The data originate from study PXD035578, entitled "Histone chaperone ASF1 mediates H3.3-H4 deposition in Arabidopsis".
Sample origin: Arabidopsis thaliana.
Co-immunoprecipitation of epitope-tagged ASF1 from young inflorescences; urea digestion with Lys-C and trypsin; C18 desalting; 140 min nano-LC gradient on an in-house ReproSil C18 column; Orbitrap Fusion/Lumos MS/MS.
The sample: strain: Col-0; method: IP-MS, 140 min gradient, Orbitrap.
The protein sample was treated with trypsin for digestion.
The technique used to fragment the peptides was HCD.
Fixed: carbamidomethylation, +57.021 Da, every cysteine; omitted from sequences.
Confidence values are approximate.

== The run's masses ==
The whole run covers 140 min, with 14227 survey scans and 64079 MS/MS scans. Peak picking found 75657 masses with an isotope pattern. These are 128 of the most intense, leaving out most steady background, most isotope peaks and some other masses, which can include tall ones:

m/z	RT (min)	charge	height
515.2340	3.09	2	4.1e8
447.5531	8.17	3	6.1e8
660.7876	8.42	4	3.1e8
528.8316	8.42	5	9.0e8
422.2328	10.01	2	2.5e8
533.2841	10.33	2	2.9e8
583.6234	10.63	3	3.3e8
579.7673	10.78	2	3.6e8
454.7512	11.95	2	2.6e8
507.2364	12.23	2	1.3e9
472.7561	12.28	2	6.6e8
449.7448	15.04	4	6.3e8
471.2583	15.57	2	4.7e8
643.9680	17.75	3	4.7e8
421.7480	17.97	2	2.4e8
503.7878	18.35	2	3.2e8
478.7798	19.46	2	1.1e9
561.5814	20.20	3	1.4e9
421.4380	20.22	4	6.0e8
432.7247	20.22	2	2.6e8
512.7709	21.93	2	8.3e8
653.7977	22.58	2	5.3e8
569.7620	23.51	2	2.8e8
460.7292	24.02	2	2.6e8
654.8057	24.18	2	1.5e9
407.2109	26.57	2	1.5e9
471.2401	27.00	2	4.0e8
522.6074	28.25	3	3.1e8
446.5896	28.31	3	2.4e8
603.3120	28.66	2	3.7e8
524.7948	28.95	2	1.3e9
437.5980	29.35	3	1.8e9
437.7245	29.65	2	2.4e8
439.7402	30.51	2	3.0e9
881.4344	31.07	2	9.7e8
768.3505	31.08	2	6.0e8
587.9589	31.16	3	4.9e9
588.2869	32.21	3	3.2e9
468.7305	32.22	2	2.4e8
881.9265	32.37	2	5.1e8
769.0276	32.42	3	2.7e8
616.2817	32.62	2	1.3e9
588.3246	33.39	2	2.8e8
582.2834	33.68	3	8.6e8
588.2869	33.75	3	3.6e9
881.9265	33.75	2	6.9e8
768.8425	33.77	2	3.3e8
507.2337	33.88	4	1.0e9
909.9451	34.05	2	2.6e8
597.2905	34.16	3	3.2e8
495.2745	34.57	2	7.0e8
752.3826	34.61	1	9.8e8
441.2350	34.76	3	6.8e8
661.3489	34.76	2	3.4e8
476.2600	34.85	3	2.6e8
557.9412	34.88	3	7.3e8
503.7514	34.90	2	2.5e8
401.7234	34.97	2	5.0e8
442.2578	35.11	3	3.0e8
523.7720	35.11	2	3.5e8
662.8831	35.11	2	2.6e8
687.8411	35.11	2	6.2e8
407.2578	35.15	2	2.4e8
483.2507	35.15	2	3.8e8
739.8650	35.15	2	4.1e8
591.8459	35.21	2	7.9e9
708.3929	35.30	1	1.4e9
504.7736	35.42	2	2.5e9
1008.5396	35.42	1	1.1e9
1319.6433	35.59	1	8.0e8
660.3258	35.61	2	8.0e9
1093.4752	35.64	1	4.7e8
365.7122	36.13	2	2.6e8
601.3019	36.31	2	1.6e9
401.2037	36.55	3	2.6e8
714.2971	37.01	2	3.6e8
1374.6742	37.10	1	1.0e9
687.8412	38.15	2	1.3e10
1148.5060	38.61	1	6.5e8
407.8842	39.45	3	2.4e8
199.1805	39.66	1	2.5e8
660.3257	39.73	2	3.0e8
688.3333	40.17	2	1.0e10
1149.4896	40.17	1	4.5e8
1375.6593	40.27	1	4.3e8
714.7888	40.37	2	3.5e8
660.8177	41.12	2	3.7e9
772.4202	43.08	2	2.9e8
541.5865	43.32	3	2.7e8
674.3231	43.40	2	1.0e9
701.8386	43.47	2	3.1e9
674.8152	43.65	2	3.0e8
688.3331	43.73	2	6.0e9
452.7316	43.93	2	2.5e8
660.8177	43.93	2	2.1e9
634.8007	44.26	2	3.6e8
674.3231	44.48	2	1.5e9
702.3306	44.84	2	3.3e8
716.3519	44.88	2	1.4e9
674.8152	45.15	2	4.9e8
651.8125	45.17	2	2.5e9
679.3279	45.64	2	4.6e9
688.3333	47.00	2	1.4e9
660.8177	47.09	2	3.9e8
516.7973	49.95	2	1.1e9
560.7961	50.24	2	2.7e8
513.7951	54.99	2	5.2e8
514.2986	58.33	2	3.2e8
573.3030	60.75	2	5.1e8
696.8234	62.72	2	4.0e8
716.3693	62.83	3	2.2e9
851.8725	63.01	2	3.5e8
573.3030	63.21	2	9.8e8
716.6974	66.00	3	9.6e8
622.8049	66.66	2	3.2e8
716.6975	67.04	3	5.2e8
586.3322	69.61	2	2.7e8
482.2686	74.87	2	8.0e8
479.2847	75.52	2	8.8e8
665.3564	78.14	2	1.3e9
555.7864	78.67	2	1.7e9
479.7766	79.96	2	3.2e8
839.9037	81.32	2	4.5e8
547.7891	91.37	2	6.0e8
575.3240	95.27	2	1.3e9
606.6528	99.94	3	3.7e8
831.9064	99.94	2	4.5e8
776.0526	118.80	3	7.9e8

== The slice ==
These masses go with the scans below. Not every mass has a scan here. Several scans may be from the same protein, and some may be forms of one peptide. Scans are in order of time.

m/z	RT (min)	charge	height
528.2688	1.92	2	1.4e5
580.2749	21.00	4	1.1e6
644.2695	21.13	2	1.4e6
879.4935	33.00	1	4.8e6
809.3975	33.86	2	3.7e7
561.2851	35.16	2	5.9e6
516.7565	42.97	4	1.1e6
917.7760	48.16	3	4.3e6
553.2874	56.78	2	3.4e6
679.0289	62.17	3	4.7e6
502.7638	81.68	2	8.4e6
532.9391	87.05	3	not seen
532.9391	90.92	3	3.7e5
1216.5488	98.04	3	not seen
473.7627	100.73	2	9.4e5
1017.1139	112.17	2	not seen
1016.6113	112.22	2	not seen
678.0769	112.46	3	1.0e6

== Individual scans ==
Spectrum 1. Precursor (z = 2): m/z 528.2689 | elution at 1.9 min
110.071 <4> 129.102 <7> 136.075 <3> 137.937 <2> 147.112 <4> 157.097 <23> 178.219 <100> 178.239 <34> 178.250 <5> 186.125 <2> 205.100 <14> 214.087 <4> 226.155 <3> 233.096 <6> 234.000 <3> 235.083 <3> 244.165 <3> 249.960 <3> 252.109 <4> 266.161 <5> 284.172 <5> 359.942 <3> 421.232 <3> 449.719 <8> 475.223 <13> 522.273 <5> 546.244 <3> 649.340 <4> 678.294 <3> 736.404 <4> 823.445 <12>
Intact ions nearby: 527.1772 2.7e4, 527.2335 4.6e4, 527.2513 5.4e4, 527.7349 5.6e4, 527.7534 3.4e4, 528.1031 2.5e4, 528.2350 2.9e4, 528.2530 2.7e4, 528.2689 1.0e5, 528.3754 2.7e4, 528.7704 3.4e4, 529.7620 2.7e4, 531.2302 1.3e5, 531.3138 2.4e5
Possible identities: {"TMSTLTHHK": "confident, 99%"}
Ion assignments: 110.071 [Imm-H]; 129.102 [y1-H2O]; 147.112 [y1]; 205.100 [a2]; 233.096 [b2]; 266.161 [y2-H2O]; 284.172 [y2]; 421.232 [y3]; 823.445 [y7]

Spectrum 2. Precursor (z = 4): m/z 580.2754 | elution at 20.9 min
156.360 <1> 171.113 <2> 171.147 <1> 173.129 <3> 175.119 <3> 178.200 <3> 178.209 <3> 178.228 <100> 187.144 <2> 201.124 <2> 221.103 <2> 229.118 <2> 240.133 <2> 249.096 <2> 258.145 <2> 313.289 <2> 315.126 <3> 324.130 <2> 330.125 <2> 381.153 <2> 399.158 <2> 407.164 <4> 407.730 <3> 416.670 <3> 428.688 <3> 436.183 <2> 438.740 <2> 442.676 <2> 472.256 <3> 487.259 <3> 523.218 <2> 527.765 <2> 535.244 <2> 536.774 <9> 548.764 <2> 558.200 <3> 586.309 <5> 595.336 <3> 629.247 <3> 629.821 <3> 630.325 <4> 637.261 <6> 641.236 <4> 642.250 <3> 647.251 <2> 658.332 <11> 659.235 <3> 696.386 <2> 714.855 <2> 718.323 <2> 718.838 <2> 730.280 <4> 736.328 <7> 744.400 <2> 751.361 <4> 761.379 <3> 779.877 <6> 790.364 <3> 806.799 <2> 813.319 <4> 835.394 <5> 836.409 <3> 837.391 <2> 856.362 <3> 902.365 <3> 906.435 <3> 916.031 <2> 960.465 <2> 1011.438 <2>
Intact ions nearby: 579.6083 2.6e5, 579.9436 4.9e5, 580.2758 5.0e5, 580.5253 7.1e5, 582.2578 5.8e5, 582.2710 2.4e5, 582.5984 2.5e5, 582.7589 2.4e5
Possible identities: {"EHNHELGGEGSVEETTPRPSR": "confident, 99%"}
Ion assignments: 175.119 [y1]; 249.096 [b2-H2O]; 315.126 [b5-H2O(2+)]; 324.130 [b5(2+)]; 381.153 [b3]; 407.730 [y7(2+)]; 428.688 [b8-H2O(2+)]; 472.256 [y8(2+)]; 527.765 [y9-H2O(2+)]; 536.774 [y9(2+)]; 586.309 [y10(2+)]; 595.336 [y5-NH3]; 629.247 [b5-H2O]; 629.821 [y11(2+)]; 630.325 [y11(2+)+i]; 647.251 [b5]; 658.332 [y12(2+)]; 696.386 [y6-NH3]; 751.361 [y14(2+)]; 779.877 [y15(2+)]; 836.409 [y16(2+)]; 856.362 [b8-H2O]; 960.465 [y18-H2O(2+)]
Another precursor seems to contribute: HM[Oxidation]SDATATAVVNSCEK, 3+, precursor 579.59. Ions: 436.183 [y3]; 523.218 [y4]; 558.200 [b5]; 637.261 [y5]; 730.280 [b7]; 736.328 [y6]; 835.394 [y7]; 902.365 [b9]; 906.435 [y8]

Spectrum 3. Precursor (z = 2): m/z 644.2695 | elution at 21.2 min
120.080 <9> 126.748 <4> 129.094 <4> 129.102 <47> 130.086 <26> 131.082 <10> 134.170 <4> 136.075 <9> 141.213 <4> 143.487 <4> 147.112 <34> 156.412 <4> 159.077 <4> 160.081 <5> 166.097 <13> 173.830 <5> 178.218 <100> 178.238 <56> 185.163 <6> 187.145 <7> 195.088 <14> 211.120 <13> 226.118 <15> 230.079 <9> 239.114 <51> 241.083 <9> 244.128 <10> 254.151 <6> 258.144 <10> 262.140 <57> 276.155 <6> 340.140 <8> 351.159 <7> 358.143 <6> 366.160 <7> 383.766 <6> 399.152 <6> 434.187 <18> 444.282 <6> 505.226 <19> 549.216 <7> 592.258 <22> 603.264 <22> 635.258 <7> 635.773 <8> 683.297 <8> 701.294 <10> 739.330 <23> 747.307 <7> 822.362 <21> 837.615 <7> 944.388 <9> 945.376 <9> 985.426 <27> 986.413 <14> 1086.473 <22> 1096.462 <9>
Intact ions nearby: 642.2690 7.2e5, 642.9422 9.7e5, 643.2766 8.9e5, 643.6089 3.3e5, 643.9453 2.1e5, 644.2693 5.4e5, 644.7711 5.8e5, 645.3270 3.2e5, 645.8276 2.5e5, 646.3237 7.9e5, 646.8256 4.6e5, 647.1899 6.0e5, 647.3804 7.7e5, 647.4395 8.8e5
Possible identities: {"HTYM[Oxidation]FSAGDDK": "confident, 99%"}
Ion assignments: 120.080 [Imm-F]; 129.102 [y1-H2O]; 130.086 [y1-NH3]; 136.075 [Imm-Y]; 147.112 [y1]; 211.120 [a2]; 239.114 [b2]; 244.128 [y2-H2O]; 262.140 [y2]; 434.187 [y4]; 505.226 [y5]; 549.216 [b4]; 592.258 [y6]; 635.258 [p-H2O(2+)]; 739.330 [y7]; 822.362 [y8-CH4SO]; 985.426 [y9-CH4SO]; 1086.473 [y10-CH4SO]

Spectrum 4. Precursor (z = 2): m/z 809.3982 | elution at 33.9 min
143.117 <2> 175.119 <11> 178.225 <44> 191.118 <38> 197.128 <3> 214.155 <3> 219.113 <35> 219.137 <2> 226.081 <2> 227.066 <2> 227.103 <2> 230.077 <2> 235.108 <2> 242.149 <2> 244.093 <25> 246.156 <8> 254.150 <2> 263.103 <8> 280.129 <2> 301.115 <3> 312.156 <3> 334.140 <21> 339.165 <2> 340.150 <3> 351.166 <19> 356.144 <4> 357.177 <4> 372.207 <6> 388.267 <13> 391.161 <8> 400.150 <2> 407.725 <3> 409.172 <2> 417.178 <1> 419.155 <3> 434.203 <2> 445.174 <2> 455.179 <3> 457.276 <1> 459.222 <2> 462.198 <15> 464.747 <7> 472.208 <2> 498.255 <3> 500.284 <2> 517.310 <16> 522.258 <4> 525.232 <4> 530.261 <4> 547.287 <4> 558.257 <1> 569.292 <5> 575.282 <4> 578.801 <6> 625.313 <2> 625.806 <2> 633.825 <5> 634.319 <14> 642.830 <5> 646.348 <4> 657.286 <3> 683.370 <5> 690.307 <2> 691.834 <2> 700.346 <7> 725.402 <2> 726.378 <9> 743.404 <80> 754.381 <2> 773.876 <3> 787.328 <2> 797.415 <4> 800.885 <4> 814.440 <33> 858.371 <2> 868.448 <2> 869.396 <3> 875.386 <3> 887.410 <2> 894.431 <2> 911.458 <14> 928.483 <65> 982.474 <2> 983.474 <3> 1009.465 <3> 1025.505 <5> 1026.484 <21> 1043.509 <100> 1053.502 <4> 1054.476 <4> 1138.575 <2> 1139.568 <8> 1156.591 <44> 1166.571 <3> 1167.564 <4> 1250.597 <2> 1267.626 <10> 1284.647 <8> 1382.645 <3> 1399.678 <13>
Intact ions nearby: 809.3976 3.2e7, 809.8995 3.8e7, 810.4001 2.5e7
Possible identities: none found

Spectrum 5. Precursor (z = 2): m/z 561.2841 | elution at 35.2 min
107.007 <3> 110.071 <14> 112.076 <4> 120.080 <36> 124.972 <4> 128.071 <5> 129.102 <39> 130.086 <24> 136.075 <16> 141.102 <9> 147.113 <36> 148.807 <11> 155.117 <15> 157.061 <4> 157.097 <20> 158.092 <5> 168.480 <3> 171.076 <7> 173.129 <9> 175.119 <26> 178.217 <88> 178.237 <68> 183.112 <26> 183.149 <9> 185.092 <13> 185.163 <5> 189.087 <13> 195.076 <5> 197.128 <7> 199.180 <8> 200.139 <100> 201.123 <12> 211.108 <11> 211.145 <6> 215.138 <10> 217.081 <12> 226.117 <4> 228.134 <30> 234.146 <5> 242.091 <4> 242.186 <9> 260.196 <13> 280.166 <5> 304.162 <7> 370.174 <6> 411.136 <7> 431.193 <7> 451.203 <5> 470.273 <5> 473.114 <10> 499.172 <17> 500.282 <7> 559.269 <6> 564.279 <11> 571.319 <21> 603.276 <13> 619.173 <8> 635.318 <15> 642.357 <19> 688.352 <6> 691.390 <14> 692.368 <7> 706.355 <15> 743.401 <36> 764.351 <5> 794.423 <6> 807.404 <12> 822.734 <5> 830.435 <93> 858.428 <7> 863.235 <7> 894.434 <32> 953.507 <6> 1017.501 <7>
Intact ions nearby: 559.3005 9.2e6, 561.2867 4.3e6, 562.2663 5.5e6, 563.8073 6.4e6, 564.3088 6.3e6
Possible identities: {"NLSTAALM[Oxidation]ER": "confident, 99%"}
Ion assignments: 158.092 [y1-NH3]; 175.119 [y1]; 200.139 [a2]; 211.108 [b2-NH3]; 228.134 [b2]; 304.162 [y2]; 500.282 [y4-CH4SO]; 564.279 [y4]; 571.319 [y5-CH4SO]; 635.318 [y5]; 642.357 [y6-CH4SO]; 688.352 [y6-H2O]; 706.355 [y6]; 743.401 [y7-CH4SO]; 807.404 [y7]; 830.435 [y8-CH4SO]; 894.434 [y8]

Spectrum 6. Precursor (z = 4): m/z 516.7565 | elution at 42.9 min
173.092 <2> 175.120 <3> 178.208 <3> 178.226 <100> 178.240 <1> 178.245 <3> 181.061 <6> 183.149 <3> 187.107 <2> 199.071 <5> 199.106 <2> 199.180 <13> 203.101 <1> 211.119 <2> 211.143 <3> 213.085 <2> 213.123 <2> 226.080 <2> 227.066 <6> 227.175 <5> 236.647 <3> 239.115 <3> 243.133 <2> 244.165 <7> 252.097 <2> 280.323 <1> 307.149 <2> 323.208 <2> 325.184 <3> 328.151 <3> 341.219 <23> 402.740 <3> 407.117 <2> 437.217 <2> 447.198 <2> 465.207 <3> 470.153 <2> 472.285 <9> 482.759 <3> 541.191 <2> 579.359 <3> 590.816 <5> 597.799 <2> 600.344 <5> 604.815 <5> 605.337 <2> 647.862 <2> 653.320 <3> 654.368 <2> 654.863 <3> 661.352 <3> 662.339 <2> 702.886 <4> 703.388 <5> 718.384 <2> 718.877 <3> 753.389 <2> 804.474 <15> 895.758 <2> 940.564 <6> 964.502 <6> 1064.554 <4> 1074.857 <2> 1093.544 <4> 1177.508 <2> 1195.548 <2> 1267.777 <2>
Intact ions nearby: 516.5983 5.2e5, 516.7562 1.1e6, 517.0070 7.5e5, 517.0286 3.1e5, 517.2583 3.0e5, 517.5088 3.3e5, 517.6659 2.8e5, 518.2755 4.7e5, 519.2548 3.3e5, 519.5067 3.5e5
Possible identities: {"EDENATPETHPINFKPPK": "fairly confident, 90%"}
Ion assignments: 227.066 [b2-H2O]; 244.165 [y2]; 323.208 [y3-H2O]; 341.219 [y3]; 470.153 [b4-H2O]; 541.191 [b5-H2O]; 702.886 [y12(2+)]; 703.388 [y12(2+)+i]; 940.564 [y8]

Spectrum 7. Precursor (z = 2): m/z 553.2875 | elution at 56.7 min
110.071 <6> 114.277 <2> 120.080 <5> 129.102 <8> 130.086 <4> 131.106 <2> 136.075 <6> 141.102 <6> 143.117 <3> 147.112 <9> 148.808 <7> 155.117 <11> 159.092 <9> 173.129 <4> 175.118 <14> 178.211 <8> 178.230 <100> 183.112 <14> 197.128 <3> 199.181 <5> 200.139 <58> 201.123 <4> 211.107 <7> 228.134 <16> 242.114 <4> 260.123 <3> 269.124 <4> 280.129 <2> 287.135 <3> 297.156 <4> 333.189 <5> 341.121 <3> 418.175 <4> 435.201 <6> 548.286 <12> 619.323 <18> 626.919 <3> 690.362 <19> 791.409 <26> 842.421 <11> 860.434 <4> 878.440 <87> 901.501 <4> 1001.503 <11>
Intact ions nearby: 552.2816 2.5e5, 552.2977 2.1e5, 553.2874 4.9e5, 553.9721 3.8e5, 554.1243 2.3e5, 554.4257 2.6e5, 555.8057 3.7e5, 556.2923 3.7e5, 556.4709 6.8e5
Against scan 5, the neutral mass is about 15.99 Da lighter. Recurring here: scan 5's b2 and y1. Moved by the same mass: that scan's y4 to 548.286, y5 to 619.323, y6 to 690.362, y7 to 791.409, y8 to 878.440.
Possible identities: {"NLSTAALMER": "confident, 99%"}
Ion assignments: 173.129 [LS-CO internal]; 175.118 [y1]; 183.112 [LS-H2O internal]; 200.139 [a2]; 201.123 [LS internal]; 211.107 [b2-NH3]; 228.134 [b2]; 242.114 [STA-H2O internal]; 260.123 [STA internal]; 287.135 [y2-NH3]; 297.156 [b3-H2O]; 418.175 [y3-NH3]; 435.201 [y3]; 548.286 [y4]; 619.323 [y5]; 690.362 [y6]; 791.409 [y7]; 860.434 [y8-H2O]; 878.440 [y8]

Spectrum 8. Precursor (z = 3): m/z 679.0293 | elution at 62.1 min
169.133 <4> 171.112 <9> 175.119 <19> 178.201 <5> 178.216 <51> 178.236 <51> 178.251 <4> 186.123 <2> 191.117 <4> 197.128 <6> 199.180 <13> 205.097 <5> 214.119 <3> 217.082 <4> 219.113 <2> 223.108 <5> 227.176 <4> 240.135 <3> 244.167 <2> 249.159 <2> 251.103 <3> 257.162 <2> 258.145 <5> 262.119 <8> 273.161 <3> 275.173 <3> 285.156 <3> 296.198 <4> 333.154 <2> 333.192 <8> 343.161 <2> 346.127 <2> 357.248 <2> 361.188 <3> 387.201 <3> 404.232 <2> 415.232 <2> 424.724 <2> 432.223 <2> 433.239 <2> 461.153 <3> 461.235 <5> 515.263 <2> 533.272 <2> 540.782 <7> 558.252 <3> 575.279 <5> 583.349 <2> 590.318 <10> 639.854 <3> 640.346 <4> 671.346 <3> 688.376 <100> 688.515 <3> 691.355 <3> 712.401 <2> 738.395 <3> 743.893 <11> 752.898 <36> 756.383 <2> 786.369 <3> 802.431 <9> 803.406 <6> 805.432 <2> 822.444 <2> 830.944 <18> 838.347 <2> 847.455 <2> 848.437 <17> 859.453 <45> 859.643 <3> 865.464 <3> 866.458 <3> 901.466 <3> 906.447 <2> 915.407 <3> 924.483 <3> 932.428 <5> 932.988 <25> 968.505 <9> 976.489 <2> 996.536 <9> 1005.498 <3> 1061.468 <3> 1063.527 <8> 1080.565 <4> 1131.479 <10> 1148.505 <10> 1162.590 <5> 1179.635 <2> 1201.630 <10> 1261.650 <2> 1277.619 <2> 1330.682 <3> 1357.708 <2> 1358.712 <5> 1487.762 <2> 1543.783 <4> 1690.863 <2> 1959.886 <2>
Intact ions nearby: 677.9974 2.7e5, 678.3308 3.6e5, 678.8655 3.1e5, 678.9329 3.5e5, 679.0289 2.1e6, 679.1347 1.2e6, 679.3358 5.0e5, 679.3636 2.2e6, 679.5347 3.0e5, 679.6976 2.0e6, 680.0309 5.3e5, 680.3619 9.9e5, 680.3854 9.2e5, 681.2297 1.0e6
Possible identities: {"VAFGGVEPVVSQPPRQPDR": "confident, 99%"}
Ion assignments: 169.133 [PV-CO internal]; 171.112 [b2]; 175.119 [y1]; 191.117 [AF-CO internal]; 197.128 [PV internal]; 205.097 [FG internal]; 214.119 [GGV internal]; 219.113 [AF internal]; 262.119 [FGG internal]; 296.198 [PVV internal]; 333.154 [AFGG internal]; 343.161 [GGVE internal]; 361.188 [FGGV internal]; 387.201 [y3]; 404.232 [a5]; 424.724 [y7-NH3(2+)]; 432.223 [b5]; 433.239 [y7(2+)]; 515.263 [y4]; 540.782 [y9(2+)]; 590.318 [y10(2+)]; 639.854 [y11(2+)]; 688.376 [y12(2+)]; 691.355 [PPRQPD internal]; 743.893 [y13-H2O(2+)]; 752.898 [y13(2+)]; 802.431 [y14(2+)]; 822.444 [y15-NH3(2+)]; 830.944 [y15(2+)]; 847.455 [y7-H2O]; 848.437 [y7-NH3]; 859.453 [y16(2+)]; 865.464 [y7]; 924.483 [y17-NH3(2+)]; 932.988 [y17(2+)]; 968.505 [y18(2+)]; 976.489 [y8-NH3]; 1063.527 [y9-NH3]; 1080.565 [y9]; 1162.590 [y10-NH3]; 1179.635 [y10]; 1261.650 [y11-NH3]; 1358.712 [y12-NH3]; 1487.762 [y13-NH3]

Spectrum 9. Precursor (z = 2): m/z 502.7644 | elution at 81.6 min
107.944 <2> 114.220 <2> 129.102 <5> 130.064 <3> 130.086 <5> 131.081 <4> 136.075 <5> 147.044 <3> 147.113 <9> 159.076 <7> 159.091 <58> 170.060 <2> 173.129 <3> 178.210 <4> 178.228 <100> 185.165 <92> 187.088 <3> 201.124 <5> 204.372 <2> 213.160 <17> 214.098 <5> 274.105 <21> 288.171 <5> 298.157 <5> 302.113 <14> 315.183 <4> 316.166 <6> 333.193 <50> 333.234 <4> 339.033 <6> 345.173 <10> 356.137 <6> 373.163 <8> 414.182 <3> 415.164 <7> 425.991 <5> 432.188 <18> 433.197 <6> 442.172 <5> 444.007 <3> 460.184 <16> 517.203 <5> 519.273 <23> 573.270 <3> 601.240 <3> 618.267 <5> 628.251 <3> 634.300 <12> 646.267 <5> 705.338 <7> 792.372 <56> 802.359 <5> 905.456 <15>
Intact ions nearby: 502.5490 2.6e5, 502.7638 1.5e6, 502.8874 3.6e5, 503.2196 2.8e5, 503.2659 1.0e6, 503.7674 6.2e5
Possible identities: {"VLSADWWK": "confident, 99%"}
Ion assignments: 129.102 [y1-H2O]; 130.086 [y1-NH3]; 131.081 [SA-CO internal]; 147.113 [y1]; 159.076 [SA internal]; 159.091 [Imm-W]; 173.129 [LS-CO internal]; 185.165 [a2]; 201.124 [LS internal]; 213.160 [b2]; 274.105 [SAD internal]; 302.113 [DW internal]; 315.183 [y2-H2O]; 316.166 [y2-NH3]; 333.193 [y2]; 460.184 [SADW internal]; 519.273 [y3]; 634.300 [y4]; 705.338 [y5]; 792.372 [y6]; 905.456 [y7]

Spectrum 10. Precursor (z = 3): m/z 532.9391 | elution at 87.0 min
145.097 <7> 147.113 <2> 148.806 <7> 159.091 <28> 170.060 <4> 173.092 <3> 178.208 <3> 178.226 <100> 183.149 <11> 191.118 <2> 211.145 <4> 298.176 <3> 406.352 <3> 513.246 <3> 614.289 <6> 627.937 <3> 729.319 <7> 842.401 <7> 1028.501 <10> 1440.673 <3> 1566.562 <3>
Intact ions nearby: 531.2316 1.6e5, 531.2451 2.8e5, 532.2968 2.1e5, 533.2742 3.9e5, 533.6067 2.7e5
Possible identities: {"TAWPLSVIDTHNDK": "confident, 99%"}
Ion assignments: 145.097 [a2]; 147.113 [y1]; 159.091 [Imm-W]; 173.092 [b2]; 298.176 [PLS internal]; 513.246 [y4]; 614.289 [y5]; 729.319 [y6]; 842.401 [y7]; 1028.501 [y9]

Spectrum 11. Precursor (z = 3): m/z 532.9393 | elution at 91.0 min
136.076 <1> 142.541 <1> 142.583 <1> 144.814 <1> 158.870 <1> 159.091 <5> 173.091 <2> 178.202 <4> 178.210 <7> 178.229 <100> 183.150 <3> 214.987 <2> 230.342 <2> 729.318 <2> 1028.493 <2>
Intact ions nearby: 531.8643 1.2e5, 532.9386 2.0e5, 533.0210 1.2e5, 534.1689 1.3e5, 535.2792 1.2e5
The same precursor as scan 10, but 4 min later. The peaks in common include scan 10's b2, y6 and y9.
Possible identities: {"TAWPLSVIDTHNDK": "tentative, 60%"}
Ion assignments: 159.091 [Imm-W]; 173.091 [b2]; 729.318 [y6]; 1028.493 [y9]

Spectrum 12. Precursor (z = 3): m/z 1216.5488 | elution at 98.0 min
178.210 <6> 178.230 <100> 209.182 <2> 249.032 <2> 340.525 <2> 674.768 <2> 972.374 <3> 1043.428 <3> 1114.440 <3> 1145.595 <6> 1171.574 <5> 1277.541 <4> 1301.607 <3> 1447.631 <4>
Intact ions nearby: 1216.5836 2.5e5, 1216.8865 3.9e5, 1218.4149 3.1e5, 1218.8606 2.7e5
Possible identities: {"SGHSFQQSETIVQPGSLESEAGIYAACYDNTGSR at M+1": "tentative, 60%"}
Ion assignments: 972.374 [y8]; 1043.428 [y9]; 1114.440 [y10]; 1277.541 [y11]; 1301.607 [b12]; 1447.631 [y13]

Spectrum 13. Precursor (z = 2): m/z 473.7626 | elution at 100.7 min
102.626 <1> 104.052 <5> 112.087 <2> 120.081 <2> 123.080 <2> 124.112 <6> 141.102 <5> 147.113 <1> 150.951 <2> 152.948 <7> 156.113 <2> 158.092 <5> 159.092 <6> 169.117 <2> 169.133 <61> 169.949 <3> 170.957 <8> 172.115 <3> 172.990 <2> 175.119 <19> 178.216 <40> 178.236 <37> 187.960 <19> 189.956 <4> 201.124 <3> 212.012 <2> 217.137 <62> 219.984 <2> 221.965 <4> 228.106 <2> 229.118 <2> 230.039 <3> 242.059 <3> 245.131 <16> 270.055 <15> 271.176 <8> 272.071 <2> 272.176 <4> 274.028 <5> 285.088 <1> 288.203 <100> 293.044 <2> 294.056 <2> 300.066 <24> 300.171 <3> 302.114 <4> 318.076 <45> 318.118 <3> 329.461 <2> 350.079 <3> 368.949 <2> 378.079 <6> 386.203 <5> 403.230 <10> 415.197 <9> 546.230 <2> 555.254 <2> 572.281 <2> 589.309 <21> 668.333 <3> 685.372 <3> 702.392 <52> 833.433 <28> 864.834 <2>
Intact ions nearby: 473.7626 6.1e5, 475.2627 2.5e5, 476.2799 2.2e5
Possible identities: {"IMLWDLR": "confident, 99%"}
Ion assignments: 104.052 [Imm-M]; 112.087 [Imm-R-NH3]; 158.092 [y1-NH3]; 159.092 [Imm-W]; 175.119 [y1]; 201.124 [DL-CO internal]; 217.137 [a2]; 229.118 [DL internal]; 245.131 [b2]; 271.176 [y2-NH3]; 272.176 [LW-CO internal]; 288.203 [y2]; 300.171 [LW internal]; 302.114 [WD internal]; 386.203 [y3-NH3]; 403.230 [y3]; 415.197 [LWD internal]; 572.281 [y4-NH3]; 589.309 [y4]; 685.372 [y5-NH3]; 702.392 [y5]; 833.433 [y6]

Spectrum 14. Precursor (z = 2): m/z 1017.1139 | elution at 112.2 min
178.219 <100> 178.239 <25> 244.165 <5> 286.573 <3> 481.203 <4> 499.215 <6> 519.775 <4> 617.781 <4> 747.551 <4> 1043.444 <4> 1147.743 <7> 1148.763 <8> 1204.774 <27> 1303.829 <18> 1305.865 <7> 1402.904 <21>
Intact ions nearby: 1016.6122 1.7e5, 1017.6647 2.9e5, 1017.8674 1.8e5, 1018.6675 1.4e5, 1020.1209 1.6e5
Possible identities: {"GATESAIVVGPTLLRPILPK at M+1": "fairly confident, 90%"}
Ion assignments: 244.165 [y2]; 499.215 [b6-H2O]; 1147.743 [y10]; 1204.774 [y11]; 1303.829 [y12]; 1402.904 [y13]

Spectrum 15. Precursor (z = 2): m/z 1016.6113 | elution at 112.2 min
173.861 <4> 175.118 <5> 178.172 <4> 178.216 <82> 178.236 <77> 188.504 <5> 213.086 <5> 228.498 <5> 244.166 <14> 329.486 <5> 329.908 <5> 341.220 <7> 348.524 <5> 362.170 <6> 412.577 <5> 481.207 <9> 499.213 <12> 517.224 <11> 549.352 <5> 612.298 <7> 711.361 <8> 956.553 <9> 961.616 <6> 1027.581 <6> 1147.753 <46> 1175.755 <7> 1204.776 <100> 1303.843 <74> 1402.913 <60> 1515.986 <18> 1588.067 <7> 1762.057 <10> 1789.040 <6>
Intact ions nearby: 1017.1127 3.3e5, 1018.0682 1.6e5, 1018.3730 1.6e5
Possible identities: {"GATESAIVVGPTLLRPILPK": "fairly confident, 90%"}
Ion assignments: 244.166 [y2]; 499.213 [b6-H2O]; 517.224 [b6]; 612.298 [b7-H2O]; 711.361 [b8-H2O]; 1147.753 [y10]; 1204.776 [y11]; 1303.843 [y12]; 1402.913 [y13]; 1515.986 [y14]; 1789.040 [b18]

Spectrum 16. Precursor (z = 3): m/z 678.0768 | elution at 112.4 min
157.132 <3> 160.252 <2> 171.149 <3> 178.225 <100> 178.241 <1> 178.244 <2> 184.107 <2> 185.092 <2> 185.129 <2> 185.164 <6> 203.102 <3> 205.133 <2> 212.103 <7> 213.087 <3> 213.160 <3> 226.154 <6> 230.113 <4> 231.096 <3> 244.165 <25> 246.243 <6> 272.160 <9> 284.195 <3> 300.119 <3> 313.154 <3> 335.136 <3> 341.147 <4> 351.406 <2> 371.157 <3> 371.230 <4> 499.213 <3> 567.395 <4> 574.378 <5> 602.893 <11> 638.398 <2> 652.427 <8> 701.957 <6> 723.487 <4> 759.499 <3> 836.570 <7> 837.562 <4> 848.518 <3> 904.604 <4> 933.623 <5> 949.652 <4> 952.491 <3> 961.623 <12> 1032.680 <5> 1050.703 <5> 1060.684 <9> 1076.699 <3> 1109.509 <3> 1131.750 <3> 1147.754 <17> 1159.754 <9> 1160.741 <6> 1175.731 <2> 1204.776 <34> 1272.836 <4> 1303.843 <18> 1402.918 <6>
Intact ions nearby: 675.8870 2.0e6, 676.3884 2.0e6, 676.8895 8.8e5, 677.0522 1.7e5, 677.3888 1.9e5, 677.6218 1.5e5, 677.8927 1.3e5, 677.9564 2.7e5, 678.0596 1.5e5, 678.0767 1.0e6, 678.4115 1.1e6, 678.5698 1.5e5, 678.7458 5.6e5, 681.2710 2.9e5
Same neutral mass as scan 15, in a different charge state and at about the same time. Recurring here: scan 15's y2, y10, y11, y12 and y13.
Possible identities: {"GATESAIVVGPTLLRPILPK": "confident, 99%"}
Ion assignments: 157.132 [AI-CO internal]; 185.129 [AI internal]; 185.164 [IV-CO internal]; 203.102 [TE-CO internal]; 212.103 [b3-H2O]; 213.087 [TE-H2O internal]; 213.160 [IV internal]; 226.154 [y2-H2O]; 230.113 [b3]; 231.096 [TE internal]; 244.165 [y2]; 272.160 [SAI internal]; 284.195 [y5(2+)]; 341.147 [b4-H2O]; 371.230 [SAIV internal]; 499.213 [b6-H2O]; 574.378 [y10(2+)]; 602.893 [y11(2+)]; 652.427 [y12(2+)]; 701.957 [y13(2+)]; 723.487 [y6]; 836.570 [y7]; 949.652 [y8]; 1050.703 [y9]; 1147.754 [y10]; 1204.776 [y11]; 1303.843 [y12]; 1402.918 [y13]

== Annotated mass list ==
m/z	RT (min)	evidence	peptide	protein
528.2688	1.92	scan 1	TMSTLTHHK	PRL1
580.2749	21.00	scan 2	EHNHELGGEGSVEETTPRPSR	FRS12
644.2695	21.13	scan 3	HTYM[Oxidation]FSAGDDK	PRL1 (or a close relative)
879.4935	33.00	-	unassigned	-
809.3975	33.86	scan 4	unassigned	-
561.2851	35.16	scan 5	NLSTAALM[Oxidation]ER	PRL1 (or a close relative)
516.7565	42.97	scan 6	EDENATPETHPINFKPPK	PRL1
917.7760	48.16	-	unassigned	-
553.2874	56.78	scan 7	NLSTAALMER	PRL1 (or a close relative)
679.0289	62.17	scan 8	VAFGGVEPVVSQPPRQPDR	PRL1
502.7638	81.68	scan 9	VLSADWWK	WDR12
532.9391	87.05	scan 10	TAWPLSVIDTHNDK	WDR12
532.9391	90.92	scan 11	TAWPLSVIDTHNDK (uncertain)	WDR12, if the peptide is right
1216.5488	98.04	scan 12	SGHSFQQSETIVQPGSLESEAGIYAACYDNTGSR at M+1 (uncertain)	PRL1, if the peptide is right
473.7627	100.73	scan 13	IMLWDLR	WDR12
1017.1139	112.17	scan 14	GATESAIVVGPTLLRPILPK at M+1	PRL1
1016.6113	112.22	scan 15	GATESAIVVGPTLLRPILPK	PRL1
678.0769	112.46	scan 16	GATESAIVVGPTLLRPILPK	PRL1

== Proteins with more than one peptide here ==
- Scans 1, 3, 5, 6, 7, 8, 14, 15 and 16: 6 peptides of Protein pleiotropic regulatory locus 1 (PRL1, Q42384). These scans cover residues 56-74, 99-118, 143-152, 230-240, 336-344 and 464-481 of its 486 residues. 2 of the peptides could also come from a close relative. Scan 12 may belong here too.
- Scans 9, 10 and 13: 3 peptides of Ribosome biogenesis protein WDR12 homolog (WDR12, Q9LF27). These scans cover residues 383-411 of its 433 residues. Scan 11 may belong here too.